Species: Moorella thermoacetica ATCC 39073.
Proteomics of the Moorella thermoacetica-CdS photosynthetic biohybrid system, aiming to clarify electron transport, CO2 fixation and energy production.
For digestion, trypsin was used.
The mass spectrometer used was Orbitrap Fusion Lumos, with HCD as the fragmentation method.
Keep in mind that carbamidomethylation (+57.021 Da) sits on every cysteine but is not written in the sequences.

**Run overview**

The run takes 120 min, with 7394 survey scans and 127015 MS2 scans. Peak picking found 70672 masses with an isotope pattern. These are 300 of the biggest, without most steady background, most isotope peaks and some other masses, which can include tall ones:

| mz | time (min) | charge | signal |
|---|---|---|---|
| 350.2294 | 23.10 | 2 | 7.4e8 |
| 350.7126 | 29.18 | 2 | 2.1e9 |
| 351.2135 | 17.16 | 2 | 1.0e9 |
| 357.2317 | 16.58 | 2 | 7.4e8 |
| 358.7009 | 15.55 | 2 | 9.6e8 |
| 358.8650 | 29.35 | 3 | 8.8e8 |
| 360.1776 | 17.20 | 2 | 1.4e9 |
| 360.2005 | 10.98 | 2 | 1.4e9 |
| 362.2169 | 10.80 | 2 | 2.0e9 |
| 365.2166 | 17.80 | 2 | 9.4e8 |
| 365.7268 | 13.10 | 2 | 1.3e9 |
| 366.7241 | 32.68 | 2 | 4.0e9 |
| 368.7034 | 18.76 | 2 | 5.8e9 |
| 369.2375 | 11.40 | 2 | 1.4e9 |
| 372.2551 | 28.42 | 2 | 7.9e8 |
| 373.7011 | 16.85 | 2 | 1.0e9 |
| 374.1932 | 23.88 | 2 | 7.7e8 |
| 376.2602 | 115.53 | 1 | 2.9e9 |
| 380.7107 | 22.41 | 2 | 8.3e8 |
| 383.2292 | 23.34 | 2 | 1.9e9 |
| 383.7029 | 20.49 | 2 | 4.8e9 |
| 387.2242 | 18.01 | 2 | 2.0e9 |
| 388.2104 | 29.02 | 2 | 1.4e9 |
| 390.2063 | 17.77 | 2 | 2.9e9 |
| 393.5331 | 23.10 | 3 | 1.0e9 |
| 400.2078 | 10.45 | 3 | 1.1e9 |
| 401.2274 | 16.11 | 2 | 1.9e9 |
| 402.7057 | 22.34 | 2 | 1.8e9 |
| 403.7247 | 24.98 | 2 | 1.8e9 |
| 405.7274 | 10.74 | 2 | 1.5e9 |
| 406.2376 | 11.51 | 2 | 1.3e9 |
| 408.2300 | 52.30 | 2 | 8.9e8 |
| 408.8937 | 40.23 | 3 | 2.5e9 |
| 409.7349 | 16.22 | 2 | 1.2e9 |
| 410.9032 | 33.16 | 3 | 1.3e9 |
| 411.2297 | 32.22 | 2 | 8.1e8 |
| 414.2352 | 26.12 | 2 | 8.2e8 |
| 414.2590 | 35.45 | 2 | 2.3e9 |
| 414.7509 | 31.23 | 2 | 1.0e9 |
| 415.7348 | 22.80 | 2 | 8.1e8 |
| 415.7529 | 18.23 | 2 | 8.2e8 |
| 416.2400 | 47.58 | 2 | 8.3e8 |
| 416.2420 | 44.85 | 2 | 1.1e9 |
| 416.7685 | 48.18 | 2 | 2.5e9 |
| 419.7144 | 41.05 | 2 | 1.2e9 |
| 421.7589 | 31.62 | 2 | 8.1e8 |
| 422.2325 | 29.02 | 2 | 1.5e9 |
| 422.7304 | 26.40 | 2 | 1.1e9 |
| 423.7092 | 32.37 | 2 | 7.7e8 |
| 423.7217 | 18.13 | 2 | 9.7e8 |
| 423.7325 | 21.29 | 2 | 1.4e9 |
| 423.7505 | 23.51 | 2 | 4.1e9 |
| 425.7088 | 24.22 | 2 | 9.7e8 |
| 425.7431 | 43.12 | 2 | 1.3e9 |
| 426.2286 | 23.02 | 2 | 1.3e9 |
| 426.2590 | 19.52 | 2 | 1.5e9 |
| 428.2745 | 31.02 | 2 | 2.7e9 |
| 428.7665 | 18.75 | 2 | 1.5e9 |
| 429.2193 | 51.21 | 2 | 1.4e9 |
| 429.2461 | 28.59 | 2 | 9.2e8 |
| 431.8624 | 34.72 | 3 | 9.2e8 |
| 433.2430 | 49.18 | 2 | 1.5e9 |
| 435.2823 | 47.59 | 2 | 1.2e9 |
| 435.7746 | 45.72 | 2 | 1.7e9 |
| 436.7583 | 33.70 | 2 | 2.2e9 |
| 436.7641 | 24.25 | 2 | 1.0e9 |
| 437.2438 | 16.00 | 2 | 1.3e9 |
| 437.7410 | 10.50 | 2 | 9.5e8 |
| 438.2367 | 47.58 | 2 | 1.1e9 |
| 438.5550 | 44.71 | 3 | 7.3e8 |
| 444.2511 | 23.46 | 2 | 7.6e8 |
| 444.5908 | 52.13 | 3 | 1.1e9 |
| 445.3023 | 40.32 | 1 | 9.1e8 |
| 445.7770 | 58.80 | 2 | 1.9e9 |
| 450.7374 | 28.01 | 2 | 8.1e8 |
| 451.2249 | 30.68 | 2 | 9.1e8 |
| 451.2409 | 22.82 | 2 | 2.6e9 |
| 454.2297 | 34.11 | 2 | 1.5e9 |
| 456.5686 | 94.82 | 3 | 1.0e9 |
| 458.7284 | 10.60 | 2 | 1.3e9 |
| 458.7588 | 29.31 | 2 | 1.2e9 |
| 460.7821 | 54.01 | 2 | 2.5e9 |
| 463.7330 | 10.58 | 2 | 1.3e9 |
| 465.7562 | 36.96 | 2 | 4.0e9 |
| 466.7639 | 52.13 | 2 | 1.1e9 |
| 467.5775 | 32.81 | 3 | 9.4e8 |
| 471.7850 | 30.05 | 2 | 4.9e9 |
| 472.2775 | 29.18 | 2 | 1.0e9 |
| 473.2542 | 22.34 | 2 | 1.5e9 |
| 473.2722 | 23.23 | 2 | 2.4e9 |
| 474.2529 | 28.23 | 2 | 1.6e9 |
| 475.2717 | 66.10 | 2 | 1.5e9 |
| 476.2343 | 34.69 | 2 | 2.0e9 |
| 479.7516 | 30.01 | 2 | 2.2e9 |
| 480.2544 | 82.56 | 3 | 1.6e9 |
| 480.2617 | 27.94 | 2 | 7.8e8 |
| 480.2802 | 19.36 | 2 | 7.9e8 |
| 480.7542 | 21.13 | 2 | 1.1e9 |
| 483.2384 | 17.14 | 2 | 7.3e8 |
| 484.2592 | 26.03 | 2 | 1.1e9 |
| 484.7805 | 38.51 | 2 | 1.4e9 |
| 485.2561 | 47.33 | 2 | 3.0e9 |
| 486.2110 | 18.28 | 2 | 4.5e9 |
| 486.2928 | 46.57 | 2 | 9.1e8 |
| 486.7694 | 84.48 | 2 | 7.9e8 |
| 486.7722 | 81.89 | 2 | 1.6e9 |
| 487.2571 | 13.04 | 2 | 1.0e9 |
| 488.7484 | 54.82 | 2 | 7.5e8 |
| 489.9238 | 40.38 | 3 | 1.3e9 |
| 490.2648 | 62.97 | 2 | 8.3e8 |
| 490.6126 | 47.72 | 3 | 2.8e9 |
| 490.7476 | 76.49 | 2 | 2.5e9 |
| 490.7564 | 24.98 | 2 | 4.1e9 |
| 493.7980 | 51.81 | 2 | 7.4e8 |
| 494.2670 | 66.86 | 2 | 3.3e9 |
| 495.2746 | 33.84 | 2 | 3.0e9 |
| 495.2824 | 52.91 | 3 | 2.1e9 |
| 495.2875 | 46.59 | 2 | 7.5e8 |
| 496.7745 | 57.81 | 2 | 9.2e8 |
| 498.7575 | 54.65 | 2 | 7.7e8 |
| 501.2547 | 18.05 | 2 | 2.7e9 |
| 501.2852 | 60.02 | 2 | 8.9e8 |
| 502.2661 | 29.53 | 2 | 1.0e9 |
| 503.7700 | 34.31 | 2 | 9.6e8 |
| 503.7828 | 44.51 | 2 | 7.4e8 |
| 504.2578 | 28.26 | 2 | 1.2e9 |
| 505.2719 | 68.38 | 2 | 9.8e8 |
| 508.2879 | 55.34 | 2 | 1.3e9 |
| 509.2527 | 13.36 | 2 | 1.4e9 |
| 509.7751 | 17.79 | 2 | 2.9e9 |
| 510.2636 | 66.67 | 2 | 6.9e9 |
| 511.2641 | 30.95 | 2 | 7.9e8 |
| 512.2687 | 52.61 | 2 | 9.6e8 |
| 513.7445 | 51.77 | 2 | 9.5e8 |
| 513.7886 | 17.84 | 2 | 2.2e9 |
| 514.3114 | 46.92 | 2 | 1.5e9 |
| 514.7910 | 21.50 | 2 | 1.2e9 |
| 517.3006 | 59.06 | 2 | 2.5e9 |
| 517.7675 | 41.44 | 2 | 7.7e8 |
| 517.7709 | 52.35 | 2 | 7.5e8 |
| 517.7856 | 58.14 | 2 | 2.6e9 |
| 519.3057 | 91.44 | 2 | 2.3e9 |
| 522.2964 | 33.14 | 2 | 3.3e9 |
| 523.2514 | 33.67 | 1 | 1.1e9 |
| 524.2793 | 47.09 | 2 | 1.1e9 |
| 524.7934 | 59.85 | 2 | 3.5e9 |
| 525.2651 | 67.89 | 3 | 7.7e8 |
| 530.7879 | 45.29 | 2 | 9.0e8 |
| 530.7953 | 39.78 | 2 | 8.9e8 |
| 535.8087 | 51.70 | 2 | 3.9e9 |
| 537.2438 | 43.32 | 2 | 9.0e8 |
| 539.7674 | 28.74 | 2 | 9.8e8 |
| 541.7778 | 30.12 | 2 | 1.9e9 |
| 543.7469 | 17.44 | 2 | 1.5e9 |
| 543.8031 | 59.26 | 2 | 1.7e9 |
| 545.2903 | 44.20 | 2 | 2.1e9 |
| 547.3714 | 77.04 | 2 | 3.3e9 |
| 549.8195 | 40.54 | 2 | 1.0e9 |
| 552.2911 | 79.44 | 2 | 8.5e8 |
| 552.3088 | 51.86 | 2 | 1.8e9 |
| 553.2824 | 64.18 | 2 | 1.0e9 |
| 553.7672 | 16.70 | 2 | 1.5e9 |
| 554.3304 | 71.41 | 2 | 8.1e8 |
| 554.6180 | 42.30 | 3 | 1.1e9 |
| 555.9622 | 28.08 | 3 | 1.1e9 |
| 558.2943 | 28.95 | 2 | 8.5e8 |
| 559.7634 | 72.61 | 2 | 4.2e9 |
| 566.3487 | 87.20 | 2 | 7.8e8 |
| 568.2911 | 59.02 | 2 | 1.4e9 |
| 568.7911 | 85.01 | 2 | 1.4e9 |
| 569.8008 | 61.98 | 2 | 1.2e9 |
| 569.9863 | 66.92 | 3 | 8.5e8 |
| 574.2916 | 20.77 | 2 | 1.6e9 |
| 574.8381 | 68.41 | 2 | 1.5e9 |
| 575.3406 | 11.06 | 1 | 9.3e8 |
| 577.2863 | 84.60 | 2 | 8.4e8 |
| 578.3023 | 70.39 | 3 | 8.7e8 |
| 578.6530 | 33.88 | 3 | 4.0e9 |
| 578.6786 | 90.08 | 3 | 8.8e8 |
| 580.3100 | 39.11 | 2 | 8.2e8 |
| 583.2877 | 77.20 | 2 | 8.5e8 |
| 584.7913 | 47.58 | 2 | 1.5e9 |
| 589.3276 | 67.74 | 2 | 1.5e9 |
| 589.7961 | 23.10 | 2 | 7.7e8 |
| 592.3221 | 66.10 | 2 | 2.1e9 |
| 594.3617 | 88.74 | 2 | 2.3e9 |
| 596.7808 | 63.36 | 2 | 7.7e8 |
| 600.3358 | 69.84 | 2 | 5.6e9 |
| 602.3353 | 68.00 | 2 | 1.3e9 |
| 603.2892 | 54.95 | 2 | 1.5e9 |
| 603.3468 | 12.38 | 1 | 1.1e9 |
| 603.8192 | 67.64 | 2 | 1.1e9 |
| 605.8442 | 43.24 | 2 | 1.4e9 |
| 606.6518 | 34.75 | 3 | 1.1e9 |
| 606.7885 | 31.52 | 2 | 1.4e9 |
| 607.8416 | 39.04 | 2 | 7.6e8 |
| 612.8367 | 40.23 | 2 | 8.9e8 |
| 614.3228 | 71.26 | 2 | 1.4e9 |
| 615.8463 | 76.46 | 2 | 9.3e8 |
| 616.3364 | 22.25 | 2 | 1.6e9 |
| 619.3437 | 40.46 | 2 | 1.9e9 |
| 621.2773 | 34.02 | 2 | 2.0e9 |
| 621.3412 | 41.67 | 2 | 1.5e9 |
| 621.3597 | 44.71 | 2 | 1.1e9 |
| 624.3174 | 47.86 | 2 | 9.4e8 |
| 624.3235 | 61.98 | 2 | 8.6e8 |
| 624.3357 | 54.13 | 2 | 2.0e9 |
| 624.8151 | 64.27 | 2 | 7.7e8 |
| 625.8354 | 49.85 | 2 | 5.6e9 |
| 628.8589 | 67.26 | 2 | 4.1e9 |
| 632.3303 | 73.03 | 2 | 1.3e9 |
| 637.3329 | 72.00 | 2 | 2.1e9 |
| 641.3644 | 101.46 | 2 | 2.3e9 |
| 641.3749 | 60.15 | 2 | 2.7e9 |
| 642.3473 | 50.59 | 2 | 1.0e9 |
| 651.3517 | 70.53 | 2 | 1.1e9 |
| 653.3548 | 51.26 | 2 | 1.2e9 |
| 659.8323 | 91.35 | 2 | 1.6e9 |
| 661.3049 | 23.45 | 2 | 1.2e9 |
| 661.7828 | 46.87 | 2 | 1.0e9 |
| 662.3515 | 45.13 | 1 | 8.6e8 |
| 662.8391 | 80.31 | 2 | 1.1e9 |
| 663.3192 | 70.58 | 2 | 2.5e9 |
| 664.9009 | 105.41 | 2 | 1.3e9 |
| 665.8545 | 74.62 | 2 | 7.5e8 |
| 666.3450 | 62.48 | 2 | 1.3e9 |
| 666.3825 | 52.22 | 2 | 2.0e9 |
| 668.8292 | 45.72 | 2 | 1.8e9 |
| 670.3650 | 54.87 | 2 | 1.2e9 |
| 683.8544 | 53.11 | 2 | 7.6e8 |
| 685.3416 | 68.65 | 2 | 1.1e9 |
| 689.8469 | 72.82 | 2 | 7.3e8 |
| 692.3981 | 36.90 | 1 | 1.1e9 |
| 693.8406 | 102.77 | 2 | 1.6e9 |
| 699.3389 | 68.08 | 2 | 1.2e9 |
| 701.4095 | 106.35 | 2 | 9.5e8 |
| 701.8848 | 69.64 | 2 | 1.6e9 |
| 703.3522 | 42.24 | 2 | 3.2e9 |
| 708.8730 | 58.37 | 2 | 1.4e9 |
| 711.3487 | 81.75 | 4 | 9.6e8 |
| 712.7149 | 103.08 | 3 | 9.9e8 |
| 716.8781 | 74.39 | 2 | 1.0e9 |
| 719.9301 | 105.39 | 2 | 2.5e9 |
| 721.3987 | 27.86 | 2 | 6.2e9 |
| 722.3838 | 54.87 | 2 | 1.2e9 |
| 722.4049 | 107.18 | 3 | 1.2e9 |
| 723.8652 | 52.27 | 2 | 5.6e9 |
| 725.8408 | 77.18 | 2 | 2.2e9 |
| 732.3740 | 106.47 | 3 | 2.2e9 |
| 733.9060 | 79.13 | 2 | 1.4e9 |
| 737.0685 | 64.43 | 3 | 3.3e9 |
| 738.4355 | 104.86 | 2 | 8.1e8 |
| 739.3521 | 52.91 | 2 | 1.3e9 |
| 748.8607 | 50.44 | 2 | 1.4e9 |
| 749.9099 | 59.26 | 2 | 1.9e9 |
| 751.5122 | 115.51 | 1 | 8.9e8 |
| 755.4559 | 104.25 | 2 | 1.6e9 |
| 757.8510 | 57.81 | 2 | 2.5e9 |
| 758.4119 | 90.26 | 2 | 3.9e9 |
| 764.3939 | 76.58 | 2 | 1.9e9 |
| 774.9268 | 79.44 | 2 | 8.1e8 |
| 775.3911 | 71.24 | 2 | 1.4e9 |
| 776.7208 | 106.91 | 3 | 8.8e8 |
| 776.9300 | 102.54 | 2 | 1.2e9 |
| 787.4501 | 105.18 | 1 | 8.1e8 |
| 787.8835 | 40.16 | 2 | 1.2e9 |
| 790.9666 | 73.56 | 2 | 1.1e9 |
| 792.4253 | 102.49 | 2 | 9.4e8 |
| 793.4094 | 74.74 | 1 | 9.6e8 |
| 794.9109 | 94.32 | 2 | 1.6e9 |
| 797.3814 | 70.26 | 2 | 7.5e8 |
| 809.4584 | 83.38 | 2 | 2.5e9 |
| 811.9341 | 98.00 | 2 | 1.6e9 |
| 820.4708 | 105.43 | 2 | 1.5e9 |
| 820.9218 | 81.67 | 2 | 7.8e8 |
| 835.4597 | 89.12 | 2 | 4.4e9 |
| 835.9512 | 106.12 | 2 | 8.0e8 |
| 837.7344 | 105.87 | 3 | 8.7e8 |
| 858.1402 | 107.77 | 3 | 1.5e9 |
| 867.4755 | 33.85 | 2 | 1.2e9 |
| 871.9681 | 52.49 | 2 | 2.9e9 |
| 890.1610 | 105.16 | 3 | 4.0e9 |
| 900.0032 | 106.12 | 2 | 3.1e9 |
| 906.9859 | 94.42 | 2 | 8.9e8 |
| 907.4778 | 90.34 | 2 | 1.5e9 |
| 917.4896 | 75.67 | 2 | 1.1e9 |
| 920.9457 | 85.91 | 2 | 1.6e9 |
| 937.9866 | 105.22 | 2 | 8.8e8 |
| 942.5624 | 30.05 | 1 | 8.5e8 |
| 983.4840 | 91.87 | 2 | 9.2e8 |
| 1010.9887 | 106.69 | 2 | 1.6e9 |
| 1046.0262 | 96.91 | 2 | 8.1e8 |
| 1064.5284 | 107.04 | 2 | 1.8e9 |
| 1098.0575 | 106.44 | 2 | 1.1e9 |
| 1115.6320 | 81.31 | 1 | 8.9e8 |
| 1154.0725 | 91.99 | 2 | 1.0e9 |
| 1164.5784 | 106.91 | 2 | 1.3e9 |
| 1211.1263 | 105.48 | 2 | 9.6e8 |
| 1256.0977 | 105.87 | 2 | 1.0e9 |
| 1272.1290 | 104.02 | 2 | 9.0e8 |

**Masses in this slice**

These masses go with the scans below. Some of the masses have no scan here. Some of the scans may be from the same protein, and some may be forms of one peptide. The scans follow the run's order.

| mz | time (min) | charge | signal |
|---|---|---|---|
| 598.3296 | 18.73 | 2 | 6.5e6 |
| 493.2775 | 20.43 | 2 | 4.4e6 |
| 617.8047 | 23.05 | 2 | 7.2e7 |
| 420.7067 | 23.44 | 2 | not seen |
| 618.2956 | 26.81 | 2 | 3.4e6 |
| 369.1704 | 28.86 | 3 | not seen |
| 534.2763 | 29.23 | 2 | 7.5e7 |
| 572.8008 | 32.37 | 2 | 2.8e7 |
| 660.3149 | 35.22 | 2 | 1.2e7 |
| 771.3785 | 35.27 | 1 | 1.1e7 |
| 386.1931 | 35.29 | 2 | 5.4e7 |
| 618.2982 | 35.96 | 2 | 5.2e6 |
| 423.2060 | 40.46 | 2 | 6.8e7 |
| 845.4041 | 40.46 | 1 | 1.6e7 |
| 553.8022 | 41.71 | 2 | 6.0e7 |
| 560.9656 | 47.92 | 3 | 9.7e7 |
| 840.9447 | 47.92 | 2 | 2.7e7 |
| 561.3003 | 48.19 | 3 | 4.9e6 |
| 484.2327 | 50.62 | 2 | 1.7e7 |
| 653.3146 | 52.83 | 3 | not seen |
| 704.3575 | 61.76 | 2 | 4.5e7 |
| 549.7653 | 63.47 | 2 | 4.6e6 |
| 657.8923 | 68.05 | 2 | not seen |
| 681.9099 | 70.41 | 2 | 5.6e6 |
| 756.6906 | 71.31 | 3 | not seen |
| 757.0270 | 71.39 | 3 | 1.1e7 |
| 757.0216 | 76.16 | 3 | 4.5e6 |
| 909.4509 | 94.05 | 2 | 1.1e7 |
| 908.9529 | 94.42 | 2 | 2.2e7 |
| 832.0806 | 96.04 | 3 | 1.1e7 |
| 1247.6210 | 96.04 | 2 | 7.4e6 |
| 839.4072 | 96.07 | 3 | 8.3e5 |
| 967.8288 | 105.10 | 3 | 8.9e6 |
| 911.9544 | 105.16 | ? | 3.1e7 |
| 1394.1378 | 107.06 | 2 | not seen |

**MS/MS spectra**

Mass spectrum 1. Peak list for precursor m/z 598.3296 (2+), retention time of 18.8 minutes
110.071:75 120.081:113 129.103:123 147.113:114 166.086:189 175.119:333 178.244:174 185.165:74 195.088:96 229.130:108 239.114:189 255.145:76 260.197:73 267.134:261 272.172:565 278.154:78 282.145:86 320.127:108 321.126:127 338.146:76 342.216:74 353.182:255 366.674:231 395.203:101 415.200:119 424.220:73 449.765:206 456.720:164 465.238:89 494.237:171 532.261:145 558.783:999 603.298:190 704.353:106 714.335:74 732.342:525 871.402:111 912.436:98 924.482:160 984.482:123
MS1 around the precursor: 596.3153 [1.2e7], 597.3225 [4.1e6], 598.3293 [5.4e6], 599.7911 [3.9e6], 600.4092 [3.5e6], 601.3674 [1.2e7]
Peptide call: KGLQVEGPDPR (0.40)
Interpreted peaks: 175.12 [y1], 255.15 [y2-17], 272.17 [y2], 924.48 [b9]

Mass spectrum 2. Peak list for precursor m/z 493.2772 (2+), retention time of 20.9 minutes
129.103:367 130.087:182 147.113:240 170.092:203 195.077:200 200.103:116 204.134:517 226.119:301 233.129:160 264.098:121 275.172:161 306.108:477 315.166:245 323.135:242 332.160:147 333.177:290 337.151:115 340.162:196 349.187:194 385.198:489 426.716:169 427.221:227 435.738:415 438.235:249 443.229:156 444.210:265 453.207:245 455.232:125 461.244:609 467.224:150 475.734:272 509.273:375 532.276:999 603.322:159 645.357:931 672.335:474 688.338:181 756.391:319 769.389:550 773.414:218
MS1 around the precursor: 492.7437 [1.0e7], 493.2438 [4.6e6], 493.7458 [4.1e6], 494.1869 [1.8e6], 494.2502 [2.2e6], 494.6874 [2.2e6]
Peptide call: ELPLGEAAGK with an M+1 precursor (0.75)
Interpreted peaks: 129.10 [y1-18], 130.09 [y1-17], 147.11 [y1], 200.10 [int AAG], 204.13 [y2], 275.17 [y3], 532.28 [y6], 645.36 [y7]

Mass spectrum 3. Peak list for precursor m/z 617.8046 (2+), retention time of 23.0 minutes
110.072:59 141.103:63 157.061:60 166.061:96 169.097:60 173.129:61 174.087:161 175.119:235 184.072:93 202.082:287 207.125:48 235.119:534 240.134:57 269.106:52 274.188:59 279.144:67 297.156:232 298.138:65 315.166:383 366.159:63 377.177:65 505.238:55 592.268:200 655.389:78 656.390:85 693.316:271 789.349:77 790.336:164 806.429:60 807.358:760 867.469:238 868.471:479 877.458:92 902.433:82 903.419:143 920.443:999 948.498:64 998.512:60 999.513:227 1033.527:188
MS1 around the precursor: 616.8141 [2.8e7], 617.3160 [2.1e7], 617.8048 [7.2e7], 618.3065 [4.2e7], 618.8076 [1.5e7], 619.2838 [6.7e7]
Peptide call: NSILNTSQSDR (0.99)
Interpreted peaks: 174.09 [a2], 175.12 [y1], 184.07 [b2-18], 202.08 [b2], 297.16 [b3-18], 298.14 [b3-17], 315.17 [b3], 377.18 [y3], 505.24 [y4], 592.27 [y5], 693.32 [y6], 789.35 [y7-18], 790.34 [y7-17], 807.36 [y7], 902.43 [y8-18], 903.42 [y8-17], 920.44 [y8], 1033.53 [y9]

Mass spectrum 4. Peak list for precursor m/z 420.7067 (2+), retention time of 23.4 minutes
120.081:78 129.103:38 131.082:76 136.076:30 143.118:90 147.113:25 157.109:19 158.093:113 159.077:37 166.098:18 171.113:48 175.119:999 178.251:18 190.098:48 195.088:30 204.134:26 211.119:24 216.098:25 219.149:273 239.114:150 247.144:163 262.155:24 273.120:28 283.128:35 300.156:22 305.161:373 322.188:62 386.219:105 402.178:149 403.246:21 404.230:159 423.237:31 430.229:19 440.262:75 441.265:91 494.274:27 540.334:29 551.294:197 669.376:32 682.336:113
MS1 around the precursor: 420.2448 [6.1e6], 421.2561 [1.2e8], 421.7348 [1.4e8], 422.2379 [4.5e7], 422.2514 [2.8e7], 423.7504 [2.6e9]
Peptide call: SAMGATFR (0.99)
Interpreted peaks: 120.08 [imm. F], 131.08 [a2], 157.11 [y1-18], 158.09 [y1-17], 159.08 [b2], 175.12 [y1], 305.16 [y2-17], 322.19 [y2], 423.24 [y3], 494.27 [y4], 551.29 [y5], 682.34 [y6]

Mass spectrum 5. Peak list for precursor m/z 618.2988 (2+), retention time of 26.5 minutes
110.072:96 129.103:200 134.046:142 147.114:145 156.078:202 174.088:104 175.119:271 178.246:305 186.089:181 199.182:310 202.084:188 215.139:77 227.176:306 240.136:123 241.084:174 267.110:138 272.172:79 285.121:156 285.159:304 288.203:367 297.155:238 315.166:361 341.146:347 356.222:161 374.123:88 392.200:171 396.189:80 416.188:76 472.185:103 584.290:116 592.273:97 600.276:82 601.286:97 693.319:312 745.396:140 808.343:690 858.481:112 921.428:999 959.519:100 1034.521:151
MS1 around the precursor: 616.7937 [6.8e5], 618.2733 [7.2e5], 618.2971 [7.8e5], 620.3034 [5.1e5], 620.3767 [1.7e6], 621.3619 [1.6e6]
Against scan 3, the neutral mass is about 0.99 Da heavier. Shared peaks include that scan's b2, b3, y1, y5 and y6. Moved by the same mass: scan 3's y7 to 808.34, y8 to 921.43, y9 to 1034.52.
Peptide call: NSILN[Deamidated]TSQSDR (0.99)
Interpreted peaks: 174.09 [a2], 175.12 [y1], 199.18 [int IL-28], 202.08 [b2], 227.18 [int IL], 297.16 [b3-18], 315.17 [b3], 592.27 [y5], 693.32 [y6], 808.34 [y7], 921.43 [y8], 1034.52 [y9]

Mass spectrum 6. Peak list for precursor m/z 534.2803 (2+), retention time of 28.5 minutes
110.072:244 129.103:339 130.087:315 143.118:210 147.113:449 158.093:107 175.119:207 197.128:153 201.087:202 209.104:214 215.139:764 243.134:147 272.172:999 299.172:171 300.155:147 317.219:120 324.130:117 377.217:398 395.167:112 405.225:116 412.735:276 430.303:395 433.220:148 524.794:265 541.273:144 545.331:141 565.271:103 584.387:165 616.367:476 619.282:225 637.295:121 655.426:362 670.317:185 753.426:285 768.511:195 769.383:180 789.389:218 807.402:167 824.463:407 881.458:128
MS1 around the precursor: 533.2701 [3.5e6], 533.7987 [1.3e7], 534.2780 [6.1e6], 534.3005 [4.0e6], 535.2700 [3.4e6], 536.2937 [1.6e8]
Peptide call: GLQVEGPDPR (0.99)
Interpreted peaks: 143.12 [a2], 158.09 [y1-17], 175.12 [y1], 272.17 [y2], 299.17 [b3], 541.27 [y5], 670.32 [y6], 769.38 [y7]

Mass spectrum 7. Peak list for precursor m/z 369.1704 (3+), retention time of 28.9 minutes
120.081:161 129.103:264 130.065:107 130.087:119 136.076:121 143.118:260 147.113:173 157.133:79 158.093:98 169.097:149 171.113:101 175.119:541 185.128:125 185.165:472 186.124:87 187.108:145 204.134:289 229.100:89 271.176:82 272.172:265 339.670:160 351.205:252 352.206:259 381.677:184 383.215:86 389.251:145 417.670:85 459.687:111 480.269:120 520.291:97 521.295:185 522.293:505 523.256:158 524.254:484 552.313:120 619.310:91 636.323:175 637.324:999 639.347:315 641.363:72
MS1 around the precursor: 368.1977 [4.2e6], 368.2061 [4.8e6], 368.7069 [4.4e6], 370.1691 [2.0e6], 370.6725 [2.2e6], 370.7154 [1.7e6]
Peptide call: none found

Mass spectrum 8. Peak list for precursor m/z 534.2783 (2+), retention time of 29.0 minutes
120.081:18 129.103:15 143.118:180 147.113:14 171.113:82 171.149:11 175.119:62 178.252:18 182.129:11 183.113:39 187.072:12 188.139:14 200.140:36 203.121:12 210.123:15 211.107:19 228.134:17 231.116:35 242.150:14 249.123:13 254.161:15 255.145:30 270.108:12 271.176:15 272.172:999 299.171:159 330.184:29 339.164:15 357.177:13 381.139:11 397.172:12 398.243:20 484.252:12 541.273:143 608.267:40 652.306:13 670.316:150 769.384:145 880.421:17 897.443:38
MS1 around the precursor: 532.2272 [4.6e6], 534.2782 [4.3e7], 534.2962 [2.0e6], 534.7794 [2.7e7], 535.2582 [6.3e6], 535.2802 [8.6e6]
The same precursor as scan 6 and at about the same time. Shared peaks include that scan's b3, y1, y2, y5, y6 and y7.
Peptide call: GLQVEGPDPR (0.99)
Interpreted peaks: 143.12 [a2], 171.11 [b2], 175.12 [y1], 187.07 [int EG], 200.14 [int QV-28], 228.13 [int QV], 242.15 [int LQ], 254.16 [y2-18], 255.15 [y2-17], 270.11 [int GPD], 271.18 [a3], 272.17 [y2], 299.17 [b3], 339.16 [int QVE-18], 357.18 [int QVE], 398.24 [b4], 484.25 [y4], 541.27 [y5], 652.31 [y6-18], 670.32 [y6], 769.38 [y7], 880.42 [y8-17], 897.44 [y8]

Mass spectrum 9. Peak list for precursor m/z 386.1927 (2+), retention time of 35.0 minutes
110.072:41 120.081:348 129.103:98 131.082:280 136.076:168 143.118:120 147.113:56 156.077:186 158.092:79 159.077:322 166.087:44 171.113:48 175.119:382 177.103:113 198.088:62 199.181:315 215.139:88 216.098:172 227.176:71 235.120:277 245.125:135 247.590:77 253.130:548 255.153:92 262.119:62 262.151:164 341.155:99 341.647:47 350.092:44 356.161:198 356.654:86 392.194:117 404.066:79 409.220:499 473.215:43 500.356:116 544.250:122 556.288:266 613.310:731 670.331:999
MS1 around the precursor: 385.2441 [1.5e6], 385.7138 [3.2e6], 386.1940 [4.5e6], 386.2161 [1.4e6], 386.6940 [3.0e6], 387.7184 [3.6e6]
Peptide call: TGGFFSR (0.99)
Interpreted peaks: 120.08 [imm. F], 131.08 [a2], 158.09 [y1-17], 159.08 [b2], 175.12 [y1], 198.09 [b3-18], 216.10 [b3], 245.13 [y2-17], 262.12 [int GGF], 262.15 [y2], 392.19 [y3-17], 409.22 [y3], 556.29 [y4], 613.31 [y5], 670.33 [y6]

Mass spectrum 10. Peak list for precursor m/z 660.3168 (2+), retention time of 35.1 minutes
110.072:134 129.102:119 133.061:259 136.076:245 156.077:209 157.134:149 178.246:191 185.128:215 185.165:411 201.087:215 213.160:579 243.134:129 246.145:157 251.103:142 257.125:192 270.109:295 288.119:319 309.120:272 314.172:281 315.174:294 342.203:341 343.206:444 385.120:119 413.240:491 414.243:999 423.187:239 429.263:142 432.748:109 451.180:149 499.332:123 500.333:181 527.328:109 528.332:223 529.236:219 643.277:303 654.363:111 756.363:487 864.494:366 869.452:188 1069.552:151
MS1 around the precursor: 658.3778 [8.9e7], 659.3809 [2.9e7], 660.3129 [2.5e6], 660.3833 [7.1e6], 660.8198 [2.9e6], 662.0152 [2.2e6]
Peptide call: ATDYIINGSQTH (0.99)
Interpreted peaks: 110.07 [imm. H], 136.08 [imm. Y], 156.08 [y1], 257.13 [y2], 270.11 [b3-18], 288.12 [b3], 423.19 [a4], 451.18 [b4], 529.24 [y5], 643.28 [y6], 756.36 [y7], 869.45 [y8]

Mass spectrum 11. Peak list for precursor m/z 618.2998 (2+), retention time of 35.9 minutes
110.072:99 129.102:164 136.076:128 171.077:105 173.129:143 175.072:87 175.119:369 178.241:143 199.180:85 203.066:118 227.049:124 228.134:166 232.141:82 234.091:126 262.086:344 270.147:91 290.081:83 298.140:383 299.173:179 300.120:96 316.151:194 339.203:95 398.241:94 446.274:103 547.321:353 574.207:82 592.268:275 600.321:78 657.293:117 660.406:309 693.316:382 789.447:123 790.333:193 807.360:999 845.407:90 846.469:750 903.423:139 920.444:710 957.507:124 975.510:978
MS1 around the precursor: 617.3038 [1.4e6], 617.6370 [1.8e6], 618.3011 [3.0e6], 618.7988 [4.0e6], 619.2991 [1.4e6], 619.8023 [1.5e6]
Same precursor as scan 5, but 9 min later. A modification may sit on another residue here, which would move the fragments between the two sites. The peaks in common include that scan's y1, y5 and y6.
Peptide call: N[Deamidated]SILNTSQSDR (0.98)
Interpreted peaks: 175.07 [a2], 175.12 [y1], 203.07 [b2], 228.13 [int LN], 298.14 [b3-18], 316.15 [b3], 592.27 [y5], 693.32 [y6], 790.33 [y7-17], 807.36 [y7], 903.42 [y8-17], 920.44 [y8]

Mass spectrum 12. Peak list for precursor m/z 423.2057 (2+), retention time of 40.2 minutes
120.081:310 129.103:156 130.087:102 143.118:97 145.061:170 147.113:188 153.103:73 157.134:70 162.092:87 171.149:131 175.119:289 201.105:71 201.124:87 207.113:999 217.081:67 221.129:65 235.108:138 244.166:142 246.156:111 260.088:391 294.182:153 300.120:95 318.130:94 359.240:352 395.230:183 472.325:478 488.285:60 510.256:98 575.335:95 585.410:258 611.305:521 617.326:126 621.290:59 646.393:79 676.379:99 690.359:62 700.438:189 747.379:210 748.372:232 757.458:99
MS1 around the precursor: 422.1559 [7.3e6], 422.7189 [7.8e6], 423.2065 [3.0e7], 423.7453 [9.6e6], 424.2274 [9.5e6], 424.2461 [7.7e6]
Peptide call: SFTDTFK (0.99)
Interpreted peaks: 120.08 [imm. F], 129.10 [y1-18], 130.09 [y1-17], 147.11 [y1], 207.11 [a2], 235.11 [b2], 294.18 [y2], 300.12 [int TDT-18], 318.13 [int TDT], 395.23 [y3], 510.26 [y4], 611.31 [y5]
Probably co-isolated: SGDLLLAR (2+), giving 145.06 [b2], 175.12 [y1], 246.16 [y2], 260.09 [b3], 359.24 [y3], 472.33 [y4], 585.41 [y5], 700.44 [y6], 757.46 [y7]

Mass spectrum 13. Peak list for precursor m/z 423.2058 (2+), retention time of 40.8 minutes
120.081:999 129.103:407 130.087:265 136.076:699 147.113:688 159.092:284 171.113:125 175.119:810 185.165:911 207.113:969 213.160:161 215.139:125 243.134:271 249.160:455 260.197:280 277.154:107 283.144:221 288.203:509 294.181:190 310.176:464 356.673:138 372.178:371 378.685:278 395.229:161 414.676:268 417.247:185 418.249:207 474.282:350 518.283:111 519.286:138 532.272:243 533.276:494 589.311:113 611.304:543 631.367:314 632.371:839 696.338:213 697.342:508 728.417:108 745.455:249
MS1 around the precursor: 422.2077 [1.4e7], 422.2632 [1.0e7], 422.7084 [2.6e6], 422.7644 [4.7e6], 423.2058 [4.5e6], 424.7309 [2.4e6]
Same precursor as scan 12. The peaks in common include scan 12's y1, y2, y3 and y5.
Peptide call: SFTDTFK (0.98)
Interpreted peaks: 120.08 [imm. F], 129.10 [y1-18], 130.09 [y1-17], 147.11 [y1], 207.11 [a2], 277.15 [y2-17], 294.18 [y2], 395.23 [y3], 611.30 [y5]

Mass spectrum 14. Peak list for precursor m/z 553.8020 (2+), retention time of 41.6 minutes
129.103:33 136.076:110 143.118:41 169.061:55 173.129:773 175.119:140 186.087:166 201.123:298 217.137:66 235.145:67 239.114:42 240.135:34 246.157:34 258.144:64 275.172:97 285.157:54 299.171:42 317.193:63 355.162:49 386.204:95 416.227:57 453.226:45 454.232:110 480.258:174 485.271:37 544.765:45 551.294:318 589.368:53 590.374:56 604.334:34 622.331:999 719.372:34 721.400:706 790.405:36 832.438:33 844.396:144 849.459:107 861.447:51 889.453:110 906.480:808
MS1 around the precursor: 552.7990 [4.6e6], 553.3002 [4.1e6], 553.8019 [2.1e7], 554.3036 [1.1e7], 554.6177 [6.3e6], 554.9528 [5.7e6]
Peptide call: SLGQVAAYAAR (0.99)
Interpreted peaks: 136.08 [imm. Y], 173.13 [a2], 175.12 [y1], 186.09 [int GQ], 201.12 [b2], 240.14 [b3-18], 246.16 [y2], 258.14 [b3], 285.16 [int GQV], 299.17 [int LGQ], 317.19 [y3], 386.20 [b4], 480.26 [y4], 485.27 [b5], 551.29 [y5], 622.33 [y6], 721.40 [y7], 790.41 [b8], 832.44 [y8-17], 849.46 [y8], 861.45 [b9], 889.45 [y9-17], 906.48 [y9]

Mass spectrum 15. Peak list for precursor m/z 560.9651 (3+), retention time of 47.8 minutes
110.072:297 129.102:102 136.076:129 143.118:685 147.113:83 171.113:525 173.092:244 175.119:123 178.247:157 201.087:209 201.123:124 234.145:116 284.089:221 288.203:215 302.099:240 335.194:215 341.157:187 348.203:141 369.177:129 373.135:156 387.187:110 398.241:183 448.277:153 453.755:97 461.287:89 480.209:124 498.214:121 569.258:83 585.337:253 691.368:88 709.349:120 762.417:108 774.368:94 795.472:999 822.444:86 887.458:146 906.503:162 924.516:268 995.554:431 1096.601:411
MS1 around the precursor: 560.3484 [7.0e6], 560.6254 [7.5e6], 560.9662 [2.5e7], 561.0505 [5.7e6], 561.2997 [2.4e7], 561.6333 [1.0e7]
Peptide call: VAEGDLTAEPLHITSK (0.99)
Interpreted peaks: 110.07 [imm. H], 129.10 [y1-18], 143.12 [a2], 147.11 [y1], 171.11 [b2], 173.09 [int TA], 201.09 [int AE], 234.15 [y2], 284.09 [int EGD-18], 302.10 [int EGD], 335.19 [y3], 348.20 [int PLH], 373.14 [int AEGD], 387.19 [int GDLT], 398.24 [y7^2+], 448.28 [y4], 453.76 [y8-18^2+], 461.29 [int PLHI], 585.34 [y5], 691.37 [y13^2+], 795.47 [y7], 906.50 [y8-18], 924.52 [y8], 995.55 [y9], 1096.60 [y10]

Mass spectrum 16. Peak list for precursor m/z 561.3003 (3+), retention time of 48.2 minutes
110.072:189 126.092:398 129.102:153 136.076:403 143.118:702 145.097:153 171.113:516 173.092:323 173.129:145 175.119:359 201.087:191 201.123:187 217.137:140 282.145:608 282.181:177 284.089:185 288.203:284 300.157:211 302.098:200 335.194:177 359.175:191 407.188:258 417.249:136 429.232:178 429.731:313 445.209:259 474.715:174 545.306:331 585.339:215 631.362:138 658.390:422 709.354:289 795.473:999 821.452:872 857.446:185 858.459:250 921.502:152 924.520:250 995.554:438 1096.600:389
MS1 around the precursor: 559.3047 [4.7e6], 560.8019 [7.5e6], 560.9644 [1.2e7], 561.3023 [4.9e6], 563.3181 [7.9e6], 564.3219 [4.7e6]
Peptide call: VAEGDLTAEPLHITSK with an M+1 precursor (0.99)
Interpreted peaks: 110.07 [imm. H], 129.10 [y1-18], 143.12 [a2], 171.11 [b2], 282.15 [b3-18], 284.09 [int EGD-18], 300.16 [b3], 302.10 [int EGD], 335.19 [y3], 585.34 [y5], 795.47 [y7], 924.52 [y8], 995.55 [y9], 1096.60 [y10]

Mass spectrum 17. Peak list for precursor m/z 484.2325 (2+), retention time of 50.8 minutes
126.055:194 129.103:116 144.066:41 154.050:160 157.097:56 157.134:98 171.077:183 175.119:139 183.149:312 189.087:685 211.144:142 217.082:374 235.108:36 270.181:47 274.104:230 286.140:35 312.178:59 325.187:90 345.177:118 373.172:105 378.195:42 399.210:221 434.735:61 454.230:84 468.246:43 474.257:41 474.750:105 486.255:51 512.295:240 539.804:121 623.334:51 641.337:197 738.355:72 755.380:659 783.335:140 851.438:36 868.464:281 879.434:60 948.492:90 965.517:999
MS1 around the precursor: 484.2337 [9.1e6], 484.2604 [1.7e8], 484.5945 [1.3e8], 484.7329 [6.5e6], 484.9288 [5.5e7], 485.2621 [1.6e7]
Peptide call: ALGFDDAMK (0.60)
Interpreted peaks: 129.10 [y1-18], 157.13 [a2], 783.34 [y7]

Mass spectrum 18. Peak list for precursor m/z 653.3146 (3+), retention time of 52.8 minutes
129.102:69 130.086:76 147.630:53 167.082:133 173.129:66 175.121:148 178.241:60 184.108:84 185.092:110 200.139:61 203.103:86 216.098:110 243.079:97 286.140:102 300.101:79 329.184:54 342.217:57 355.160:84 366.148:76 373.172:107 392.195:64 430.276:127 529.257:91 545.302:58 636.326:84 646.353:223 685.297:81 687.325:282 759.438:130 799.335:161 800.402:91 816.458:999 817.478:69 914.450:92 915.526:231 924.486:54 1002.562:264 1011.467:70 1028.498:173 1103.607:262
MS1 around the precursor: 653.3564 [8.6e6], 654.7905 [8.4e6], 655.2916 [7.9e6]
Peptide call: QMGASLDNINNIGTHMNK (0.90)
Interpreted peaks: 129.10 [y1-18], 130.09 [y1-17], 216.10 [int GAS], 243.08 [b2-17], 300.10 [b3-17], 329.18 [int GASL], 392.20 [y3], 529.26 [y4], 685.30 [b7-18], 687.33 [y6], 799.34 [b8-18], 800.40 [y7], 914.45 [y8], 1011.47 [y9-17], 1028.50 [y9]

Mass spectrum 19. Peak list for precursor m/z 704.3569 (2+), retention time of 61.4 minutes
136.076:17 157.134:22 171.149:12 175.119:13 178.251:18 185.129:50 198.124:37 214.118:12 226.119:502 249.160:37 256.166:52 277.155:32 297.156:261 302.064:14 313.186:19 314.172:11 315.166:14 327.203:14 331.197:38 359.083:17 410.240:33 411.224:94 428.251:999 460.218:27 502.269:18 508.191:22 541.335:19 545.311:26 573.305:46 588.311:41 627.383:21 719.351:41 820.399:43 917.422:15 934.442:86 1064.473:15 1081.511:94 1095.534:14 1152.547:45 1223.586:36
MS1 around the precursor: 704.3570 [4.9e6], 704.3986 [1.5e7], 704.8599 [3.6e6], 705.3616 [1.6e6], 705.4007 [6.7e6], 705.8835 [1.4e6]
Peptide call: LAAAFNTMGENLR (0.99)
Interpreted peaks: 157.13 [a2], 175.12 [y1], 185.13 [b2], 256.17 [b3], 327.20 [b4], 588.31 [b6], 719.35 [y6], 820.40 [b8], 917.42 [y8-17], 934.44 [y8], 1064.47 [y9-17], 1081.51 [y9], 1152.55 [y10], 1223.59 [y11]

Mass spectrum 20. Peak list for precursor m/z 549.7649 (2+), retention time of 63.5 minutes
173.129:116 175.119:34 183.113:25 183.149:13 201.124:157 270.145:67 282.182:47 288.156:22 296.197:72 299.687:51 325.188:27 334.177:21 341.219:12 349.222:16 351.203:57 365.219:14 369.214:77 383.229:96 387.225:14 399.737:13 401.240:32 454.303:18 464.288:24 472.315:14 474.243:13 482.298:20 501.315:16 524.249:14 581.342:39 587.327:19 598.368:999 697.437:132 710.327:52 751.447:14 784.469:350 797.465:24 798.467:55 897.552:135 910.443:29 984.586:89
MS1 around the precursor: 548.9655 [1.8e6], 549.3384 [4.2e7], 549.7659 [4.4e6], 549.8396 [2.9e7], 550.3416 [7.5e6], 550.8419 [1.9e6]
Peptide call: TSSIWDAYR (0.70)
Interpreted peaks: 175.12 [y1], 524.25 [y4], 710.33 [y5], 910.44 [y7]

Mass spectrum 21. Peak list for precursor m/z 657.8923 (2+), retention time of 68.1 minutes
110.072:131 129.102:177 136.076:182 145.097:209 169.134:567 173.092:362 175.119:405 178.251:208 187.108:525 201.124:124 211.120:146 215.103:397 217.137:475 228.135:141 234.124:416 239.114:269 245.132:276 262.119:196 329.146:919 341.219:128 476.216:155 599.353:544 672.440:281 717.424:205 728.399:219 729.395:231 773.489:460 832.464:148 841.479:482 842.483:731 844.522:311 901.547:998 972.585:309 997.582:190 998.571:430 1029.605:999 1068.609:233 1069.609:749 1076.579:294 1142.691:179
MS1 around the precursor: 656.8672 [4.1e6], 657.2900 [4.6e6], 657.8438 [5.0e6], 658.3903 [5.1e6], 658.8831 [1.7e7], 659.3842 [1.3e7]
Peptide call: TALGAGATGLILTR (0.99)
Interpreted peaks: 145.10 [a2], 173.09 [b2], 175.12 [y1], 672.44 [y6], 773.49 [y7], 844.52 [y8], 901.55 [y9], 972.59 [y10], 1029.61 [y11], 1142.69 [y12]
Probably co-isolated: LMAGVLEPEVVR (2+), giving 245.13 [b2], 599.35 [y5], 728.40 [y6], 841.48 [y7], 1068.61 [y10]

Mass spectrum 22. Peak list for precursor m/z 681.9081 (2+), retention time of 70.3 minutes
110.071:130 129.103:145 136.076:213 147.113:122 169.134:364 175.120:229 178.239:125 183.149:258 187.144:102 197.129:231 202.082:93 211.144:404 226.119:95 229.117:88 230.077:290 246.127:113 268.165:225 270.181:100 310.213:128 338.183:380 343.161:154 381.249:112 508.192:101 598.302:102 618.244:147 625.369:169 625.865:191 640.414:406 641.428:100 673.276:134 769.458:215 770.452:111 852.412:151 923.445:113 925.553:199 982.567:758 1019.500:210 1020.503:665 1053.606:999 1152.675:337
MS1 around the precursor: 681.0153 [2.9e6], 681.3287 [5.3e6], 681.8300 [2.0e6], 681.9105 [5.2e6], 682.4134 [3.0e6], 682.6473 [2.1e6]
Peptide call: LPVAGGVEPALLAR (0.99)
Interpreted peaks: 169.13 [int PV-28], 175.12 [y1], 183.15 [a2], 197.13 [int PV], 211.14 [b2], 229.12 [int VE], 268.17 [int PVA], 310.21 [b3], 343.16 [int GGVE], 381.25 [b4], 625.37 [y13^2+], 640.41 [y6], 769.46 [y7], 925.55 [y9], 982.57 [y10], 1053.61 [y11], 1152.68 [y12]

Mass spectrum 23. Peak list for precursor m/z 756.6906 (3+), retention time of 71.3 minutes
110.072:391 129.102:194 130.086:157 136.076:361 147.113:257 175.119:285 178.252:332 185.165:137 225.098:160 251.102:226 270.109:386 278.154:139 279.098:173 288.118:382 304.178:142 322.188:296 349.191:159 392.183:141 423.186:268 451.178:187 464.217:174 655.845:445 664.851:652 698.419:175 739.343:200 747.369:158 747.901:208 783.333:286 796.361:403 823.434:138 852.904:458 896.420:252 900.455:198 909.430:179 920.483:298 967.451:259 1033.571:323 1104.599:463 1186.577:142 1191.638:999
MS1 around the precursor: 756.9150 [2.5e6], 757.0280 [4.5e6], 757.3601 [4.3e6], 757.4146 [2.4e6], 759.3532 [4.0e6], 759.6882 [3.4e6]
Peptide call: ATDYIINGSQTHALGFDDAMK (0.99)
Interpreted peaks: 110.07 [imm. H], 129.10 [y1-18], 130.09 [y1-17], 136.08 [imm. Y], 147.11 [y1], 251.10 [int DY-28], 270.11 [b3-18], 278.15 [y2], 279.10 [int DY], 288.12 [b3], 322.19 [int HAL], 349.19 [y3], 392.18 [int DYI], 423.19 [a4], 451.18 [b4], 464.22 [y4], 739.34 [y14^2+], 783.33 [y7], 796.36 [y15^2+], 852.90 [y16^2+], 896.42 [y8], 900.46 [y17-18^2+], 909.43 [y17^2+], 967.45 [y9]

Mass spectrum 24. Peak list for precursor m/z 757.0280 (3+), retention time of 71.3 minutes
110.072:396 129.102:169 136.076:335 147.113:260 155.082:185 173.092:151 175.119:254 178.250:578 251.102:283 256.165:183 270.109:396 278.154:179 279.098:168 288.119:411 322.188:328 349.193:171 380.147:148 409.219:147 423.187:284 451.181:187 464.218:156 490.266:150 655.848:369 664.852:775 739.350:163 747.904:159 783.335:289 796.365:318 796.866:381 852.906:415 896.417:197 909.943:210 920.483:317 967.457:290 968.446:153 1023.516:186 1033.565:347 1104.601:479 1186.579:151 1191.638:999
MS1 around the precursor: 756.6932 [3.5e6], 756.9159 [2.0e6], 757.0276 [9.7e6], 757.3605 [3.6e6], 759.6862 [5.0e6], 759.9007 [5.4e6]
Peptide call: ATDYIINGSQTHALGFDDAMK with an M+1 precursor (0.98)
Interpreted peaks: 110.07 [imm. H], 129.10 [y1-18], 136.08 [imm. Y], 147.11 [y1], 155.08 [b2-18], 173.09 [b2], 270.11 [b3-18], 278.15 [y2], 288.12 [b3], 322.19 [int HAL], 349.19 [y3], 380.15 [int TDY], 423.19 [a4], 451.18 [b4], 464.22 [y4], 783.34 [y7], 796.37 [y15^2+], 796.87 [y15^2+ isotope], 852.91 [y16^2+], 896.42 [y8], 967.46 [y9]

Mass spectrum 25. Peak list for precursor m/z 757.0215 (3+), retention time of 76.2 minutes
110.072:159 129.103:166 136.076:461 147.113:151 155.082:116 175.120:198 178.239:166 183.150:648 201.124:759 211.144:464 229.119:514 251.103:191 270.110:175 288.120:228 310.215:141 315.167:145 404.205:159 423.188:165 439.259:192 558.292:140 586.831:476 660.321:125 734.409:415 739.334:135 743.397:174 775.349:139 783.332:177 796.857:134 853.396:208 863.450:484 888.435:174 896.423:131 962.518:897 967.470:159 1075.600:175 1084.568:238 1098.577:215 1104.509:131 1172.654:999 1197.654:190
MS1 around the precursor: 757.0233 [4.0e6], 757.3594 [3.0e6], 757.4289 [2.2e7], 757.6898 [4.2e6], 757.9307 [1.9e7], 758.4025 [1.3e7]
Compared with scan 23, this peptide measures about 0.99 Da heavier. The peaks in common include scan 23's b3, y1, y7, y8, y9 and y14^2+. Shifted by that mass, divided by the ion's charge: that scan's y15^2+ to 796.86, y16^2+ to 853.40.
Peptide call: ATDYIIN[Deamidated]GSQTHALGFDDAMK (0.90)
Interpreted peaks: 110.07 [imm. H], 129.10 [y1-18], 136.08 [imm. Y], 147.11 [y1], 155.08 [b2-18], 270.11 [b3-18], 288.12 [b3], 739.33 [y14^2+], 775.35 [b7-17], 783.33 [y7], 796.86 [y15^2+], 853.40 [y16^2+], 896.42 [y8], 967.47 [y9], 1104.51 [y10]

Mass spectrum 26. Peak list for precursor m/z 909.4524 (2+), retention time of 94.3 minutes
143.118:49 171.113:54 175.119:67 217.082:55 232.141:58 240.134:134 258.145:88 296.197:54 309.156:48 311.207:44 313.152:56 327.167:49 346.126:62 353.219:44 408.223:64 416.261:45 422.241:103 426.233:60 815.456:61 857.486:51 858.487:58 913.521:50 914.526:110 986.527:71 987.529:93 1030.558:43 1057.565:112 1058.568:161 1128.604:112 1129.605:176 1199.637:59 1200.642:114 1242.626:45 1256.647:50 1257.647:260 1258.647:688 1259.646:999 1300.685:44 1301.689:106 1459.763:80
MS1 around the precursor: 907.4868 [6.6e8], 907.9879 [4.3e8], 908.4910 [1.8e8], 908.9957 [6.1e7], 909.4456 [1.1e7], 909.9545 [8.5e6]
Peptide call: GISEETAAAEEQLAAAVR with an M+2 precursor (0.90)
Interpreted peaks: 143.12 [a2], 171.11 [b2], 175.12 [y1], 240.13 [b3-18], 258.15 [b3], 416.26 [y4], 857.49 [y8], 858.49 [y8 isotope], 986.53 [y9], 987.53 [y9 isotope], 1057.57 [y10], 1058.57 [y10 isotope], 1128.60 [y11], 1129.61 [y11 isotope], 1199.64 [y12], 1200.64 [y12 isotope], 1300.69 [y13], 1301.69 [y13 isotope]

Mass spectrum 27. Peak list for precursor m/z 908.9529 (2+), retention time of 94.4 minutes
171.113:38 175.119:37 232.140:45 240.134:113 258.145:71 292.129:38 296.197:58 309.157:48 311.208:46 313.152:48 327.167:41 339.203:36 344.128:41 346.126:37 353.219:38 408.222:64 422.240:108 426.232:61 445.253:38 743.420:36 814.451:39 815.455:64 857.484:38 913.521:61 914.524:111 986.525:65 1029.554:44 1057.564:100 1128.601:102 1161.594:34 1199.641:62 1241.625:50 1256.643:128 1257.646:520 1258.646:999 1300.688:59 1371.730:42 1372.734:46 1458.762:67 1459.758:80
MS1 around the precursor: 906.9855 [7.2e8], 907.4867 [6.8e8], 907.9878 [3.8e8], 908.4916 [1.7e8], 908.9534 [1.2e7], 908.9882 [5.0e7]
Peptide call: GISEETAAAEEQLAAAVR with an M+1 precursor (0.90)
Interpreted peaks: 171.11 [b2], 175.12 [y1], 240.13 [b3-18], 258.15 [b3], 857.48 [y8], 986.53 [y9], 1057.56 [y10], 1128.60 [y11], 1199.64 [y12], 1300.69 [y13]

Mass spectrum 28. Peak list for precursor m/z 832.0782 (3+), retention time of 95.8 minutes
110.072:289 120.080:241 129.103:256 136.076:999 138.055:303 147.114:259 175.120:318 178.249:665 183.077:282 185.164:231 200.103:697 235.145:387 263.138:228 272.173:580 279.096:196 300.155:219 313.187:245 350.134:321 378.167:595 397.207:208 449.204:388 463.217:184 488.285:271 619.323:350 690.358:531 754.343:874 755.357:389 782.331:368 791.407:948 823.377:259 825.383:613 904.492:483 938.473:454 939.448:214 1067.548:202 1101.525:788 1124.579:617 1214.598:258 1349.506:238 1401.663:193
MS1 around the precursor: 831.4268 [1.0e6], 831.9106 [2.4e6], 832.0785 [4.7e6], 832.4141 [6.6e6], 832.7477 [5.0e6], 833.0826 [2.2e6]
Peptide call: AQLEGQQLDSQTAGYLTAMAQAAK (0.90)
Interpreted peaks: 129.10 [y1-18], 136.08 [imm. Y], 147.11 [y1], 183.08 [b2-17], 200.10 [b2], 300.16 [int LEG], 313.19 [b3], 488.29 [y5], 619.32 [y6], 690.36 [y7], 755.36 [b7], 791.41 [y8], 904.49 [y9], 1067.55 [y10], 1124.58 [y11]

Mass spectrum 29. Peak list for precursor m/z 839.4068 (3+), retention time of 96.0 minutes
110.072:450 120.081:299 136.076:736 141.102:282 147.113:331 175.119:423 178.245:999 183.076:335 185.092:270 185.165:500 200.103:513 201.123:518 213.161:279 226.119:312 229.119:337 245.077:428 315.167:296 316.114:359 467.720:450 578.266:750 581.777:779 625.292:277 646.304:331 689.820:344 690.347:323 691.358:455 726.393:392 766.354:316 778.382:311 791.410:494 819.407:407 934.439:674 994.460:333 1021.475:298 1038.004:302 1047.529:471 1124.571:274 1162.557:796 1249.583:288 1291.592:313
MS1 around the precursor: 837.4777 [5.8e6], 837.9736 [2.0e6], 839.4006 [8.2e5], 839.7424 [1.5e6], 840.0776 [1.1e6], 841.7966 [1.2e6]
Peptide call: AQLEGQQLDSQTAGYLTAMAQAAK + a sodium ion in place of a proton (+21.982 Da) (site open) (0.40)
Interpreted peaks: 136.08 [imm. Y], 147.11 [y1], 183.08 [b2-17], 200.10 [b2], 201.12 [y2-17], 690.35 [y7], 791.41 [y8], 1038.00 [y20^2+], 1124.57 [y11]

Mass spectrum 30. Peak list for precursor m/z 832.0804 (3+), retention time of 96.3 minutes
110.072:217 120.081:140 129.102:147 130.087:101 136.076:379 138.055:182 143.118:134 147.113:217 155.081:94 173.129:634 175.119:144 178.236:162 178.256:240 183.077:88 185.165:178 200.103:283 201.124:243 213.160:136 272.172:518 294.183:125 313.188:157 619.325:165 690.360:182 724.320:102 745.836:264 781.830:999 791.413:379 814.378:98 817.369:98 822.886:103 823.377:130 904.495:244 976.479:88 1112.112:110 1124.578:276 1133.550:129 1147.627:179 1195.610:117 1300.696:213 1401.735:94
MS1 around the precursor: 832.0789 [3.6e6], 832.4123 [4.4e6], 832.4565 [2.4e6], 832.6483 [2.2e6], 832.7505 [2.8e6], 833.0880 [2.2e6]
Same precursor as scan 28. Recurring here: that scan's b2, b3, y1, y6, y7, y8, y9 and y11.
Peptide call: AQLEGQQLDSQTAGYLTAMAQAAK (0.90)
Interpreted peaks: 129.10 [y1-18], 130.09 [y1-17], 136.08 [imm. Y], 147.11 [y1], 183.08 [b2-17], 200.10 [b2], 201.12 [y2-17], 313.19 [b3], 619.33 [y6], 690.36 [y7], 791.41 [y8], 904.50 [y9], 1124.58 [y11], 1195.61 [y12]

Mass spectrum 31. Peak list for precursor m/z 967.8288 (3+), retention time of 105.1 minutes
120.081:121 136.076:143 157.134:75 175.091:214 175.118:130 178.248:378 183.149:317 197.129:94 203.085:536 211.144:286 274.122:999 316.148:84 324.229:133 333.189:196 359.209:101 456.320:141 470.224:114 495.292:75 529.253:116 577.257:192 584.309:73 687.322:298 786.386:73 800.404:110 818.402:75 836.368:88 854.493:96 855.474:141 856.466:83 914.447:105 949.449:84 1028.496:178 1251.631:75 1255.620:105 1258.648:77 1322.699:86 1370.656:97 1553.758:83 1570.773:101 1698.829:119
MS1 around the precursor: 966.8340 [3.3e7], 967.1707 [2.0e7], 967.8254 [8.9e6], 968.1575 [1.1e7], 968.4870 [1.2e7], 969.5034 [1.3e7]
Against scan 18, the neutral mass is about 943.54 Da heavier. The peaks in common include that scan's y4, y6, y7, y8 and y9.
Peptide call: MAALPILSFQMGASLDNINNIGTHMNK (0.90)
Interpreted peaks: 120.08 [imm. F], 175.09 [a2], 183.15 [int LP-28], 203.09 [b2], 211.14 [int LP], 274.12 [b3], 316.15 [int SLD], 324.23 [int LPI], 529.25 [y4], 687.32 [y6], 800.40 [y7], 914.45 [y8], 1028.50 [y9], 1255.62 [y11], 1370.66 [y12], 1553.76 [y14-17], 1570.77 [y14], 1698.83 [y16]

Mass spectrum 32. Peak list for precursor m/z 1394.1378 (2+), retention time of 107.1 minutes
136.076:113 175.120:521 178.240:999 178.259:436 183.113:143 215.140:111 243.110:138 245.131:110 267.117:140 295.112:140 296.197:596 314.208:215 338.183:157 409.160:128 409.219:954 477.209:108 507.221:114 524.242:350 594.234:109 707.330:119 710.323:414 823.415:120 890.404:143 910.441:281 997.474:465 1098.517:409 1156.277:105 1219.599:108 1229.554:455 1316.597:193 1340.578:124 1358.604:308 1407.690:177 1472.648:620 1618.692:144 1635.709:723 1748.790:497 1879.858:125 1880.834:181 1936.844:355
Peptide call: VTIMYNQGMLYNEMTSSIWDAYR with an M+1 precursor (0.98)
Interpreted peaks: 136.08 [imm. Y], 175.12 [y1], 183.11 [b2-18], 215.14 [int TI], 243.11 [int NQ], 245.13 [int IM], 267.12 [int MY-28], 295.11 [int MY], 296.20 [b3-18], 314.21 [b3], 338.18 [y2], 409.22 [y3], 507.22 [y4-17], 524.24 [y4], 710.32 [y5], 823.42 [y6], 890.40 [b8-17], 910.44 [y7], 997.47 [y8], 1098.52 [y9], 1229.55 [y10], 1340.58 [y11-18], 1358.60 [y11], 1472.65 [y12], 1618.69 [y13-17], 1635.71 [y13], 1748.79 [y14], 1879.86 [y15], 1936.84 [y16]

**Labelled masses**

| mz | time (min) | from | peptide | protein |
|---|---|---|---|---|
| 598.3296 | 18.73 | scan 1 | KGLQVEGPDPR (only a guess) | Methyl-accepting chemotaxis sensory transducer (Q2RKI1), if the peptide is right |
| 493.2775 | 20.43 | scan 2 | ELPLGEAAGK with an M+1 precursor (uncertain) | - |
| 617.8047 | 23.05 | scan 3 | NSILNTSQSDR | Methyl-accepting chemotaxis sensory transducer (Q2RKI1) |
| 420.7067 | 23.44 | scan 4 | SAMGATFR | tRNA/rRNA methyltransferase (SpoU) (Q2RHN5) |
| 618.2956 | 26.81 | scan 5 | NSILN[Deamidated]TSQSDR | Methyl-accepting chemotaxis sensory transducer (Q2RKI1) |
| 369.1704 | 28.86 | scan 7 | unassigned | - |
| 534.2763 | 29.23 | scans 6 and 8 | GLQVEGPDPR | Methyl-accepting chemotaxis sensory transducer (Q2RKI1) |
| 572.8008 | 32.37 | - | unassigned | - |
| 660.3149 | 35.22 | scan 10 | ATDYIINGSQTH | Methyl-accepting chemotaxis sensory transducer (Q2RKI1) |
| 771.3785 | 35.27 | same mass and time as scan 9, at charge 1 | TGGFFSR | Methyl-accepting chemotaxis sensory transducer (Q2RKI1) |
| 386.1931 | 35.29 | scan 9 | TGGFFSR | Methyl-accepting chemotaxis sensory transducer (Q2RKI1) |
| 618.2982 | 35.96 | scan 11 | N[Deamidated]SILNTSQSDR | Methyl-accepting chemotaxis sensory transducer (Q2RKI1) |
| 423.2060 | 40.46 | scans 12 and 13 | SFTDTFK | Methyl-accepting chemotaxis sensory transducer (Q2RKI1) |
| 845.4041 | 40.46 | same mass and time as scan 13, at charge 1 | SFTDTFK | Methyl-accepting chemotaxis sensory transducer (Q2RKI1) |
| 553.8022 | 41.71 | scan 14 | SLGQVAAYAAR | Methyl-accepting chemotaxis sensory transducer (Q2RKI1) |
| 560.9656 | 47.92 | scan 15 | VAEGDLTAEPLHITSK | Methyl-accepting chemotaxis sensory transducer (Q2RKI1) |
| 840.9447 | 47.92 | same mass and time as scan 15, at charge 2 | VAEGDLTAEPLHITSK | Methyl-accepting chemotaxis sensory transducer (Q2RKI1) |
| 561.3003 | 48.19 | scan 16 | VAEGDLTAEPLHITSK with an M+1 precursor | Methyl-accepting chemotaxis sensory transducer (Q2RKI1) |
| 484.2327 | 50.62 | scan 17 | ALGFDDAMK (uncertain) | Methyl-accepting chemotaxis sensory transducer (Q2RKI1), if the peptide is right |
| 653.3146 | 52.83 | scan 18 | QMGASLDNINNIGTHMNK | Methyl-accepting chemotaxis sensory transducer (Q2RKI1) |
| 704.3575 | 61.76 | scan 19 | LAAAFNTMGENLR | Methyl-accepting chemotaxis sensory transducer (Q2RKI1) |
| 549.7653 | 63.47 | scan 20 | TSSIWDAYR (uncertain) | Methyl-accepting chemotaxis sensory transducer (Q2RKI1), if the peptide is right |
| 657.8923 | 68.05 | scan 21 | TALGAGATGLILTR | tRNA/rRNA methyltransferase (SpoU) (Q2RHN5) |
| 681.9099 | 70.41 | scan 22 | LPVAGGVEPALLAR | tRNA/rRNA methyltransferase (SpoU) (Q2RHN5) |
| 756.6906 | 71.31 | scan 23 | ATDYIINGSQTHALGFDDAMK | Methyl-accepting chemotaxis sensory transducer (Q2RKI1) |
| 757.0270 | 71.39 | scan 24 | ATDYIINGSQTHALGFDDAMK with an M+1 precursor | Methyl-accepting chemotaxis sensory transducer (Q2RKI1) |
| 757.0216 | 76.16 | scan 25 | ATDYIIN[Deamidated]GSQTHALGFDDAMK | Methyl-accepting chemotaxis sensory transducer (Q2RKI1) |
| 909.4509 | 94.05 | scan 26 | GISEETAAAEEQLAAAVR with an M+2 precursor | Methyl-accepting chemotaxis sensory transducer (Q2RKI1) |
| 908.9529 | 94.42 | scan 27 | GISEETAAAEEQLAAAVR with an M+1 precursor | Methyl-accepting chemotaxis sensory transducer (Q2RKI1) |
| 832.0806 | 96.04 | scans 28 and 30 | AQLEGQQLDSQTAGYLTAMAQAAK | Methyl-accepting chemotaxis sensory transducer (Q2RKI1) |
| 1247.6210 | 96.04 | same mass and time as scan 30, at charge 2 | AQLEGQQLDSQTAGYLTAMAQAAK | Methyl-accepting chemotaxis sensory transducer (Q2RKI1) |
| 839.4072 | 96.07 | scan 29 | AQLEGQQLDSQTAGYLTAMAQAAK and a sodium ion in place of a proton (+21.982 Da), position not fixed by the fragments (only a guess) | Methyl-accepting chemotaxis sensory transducer (Q2RKI1), if the peptide is right |
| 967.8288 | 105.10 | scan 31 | MAALPILSFQMGASLDNINNIGTHMNK | Methyl-accepting chemotaxis sensory transducer (Q2RKI1) |
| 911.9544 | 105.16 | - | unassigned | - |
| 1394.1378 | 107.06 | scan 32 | VTIMYNQGMLYNEMTSSIWDAYR with an M+1 precursor | Methyl-accepting chemotaxis sensory transducer (Q2RKI1) |

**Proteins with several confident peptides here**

- Scans 3, 5, 6, 8, 9, 10, 11, 12, 13, 14, 15, 16, 18, 19, 23, 24, 25, 26, 27, 28, 30, 31 and 32: 14 peptides of Methyl-accepting chemotaxis sensory transducer (Moth_0740, Q2RKI1). These scans cover residues 10-19, 30-36, 75-97, 99-119, 126-212, 243-269 and 275-287 of its 596 residues. Scans 1, 17, 20 and 29 may belong here too.
- Scans 4, 21 and 22: 3 peptides of tRNA/rRNA methyltransferase (SpoU) (Moth_1753, Q2RHN5). These scans cover residues 142-155 and 168-189 of its 272 residues.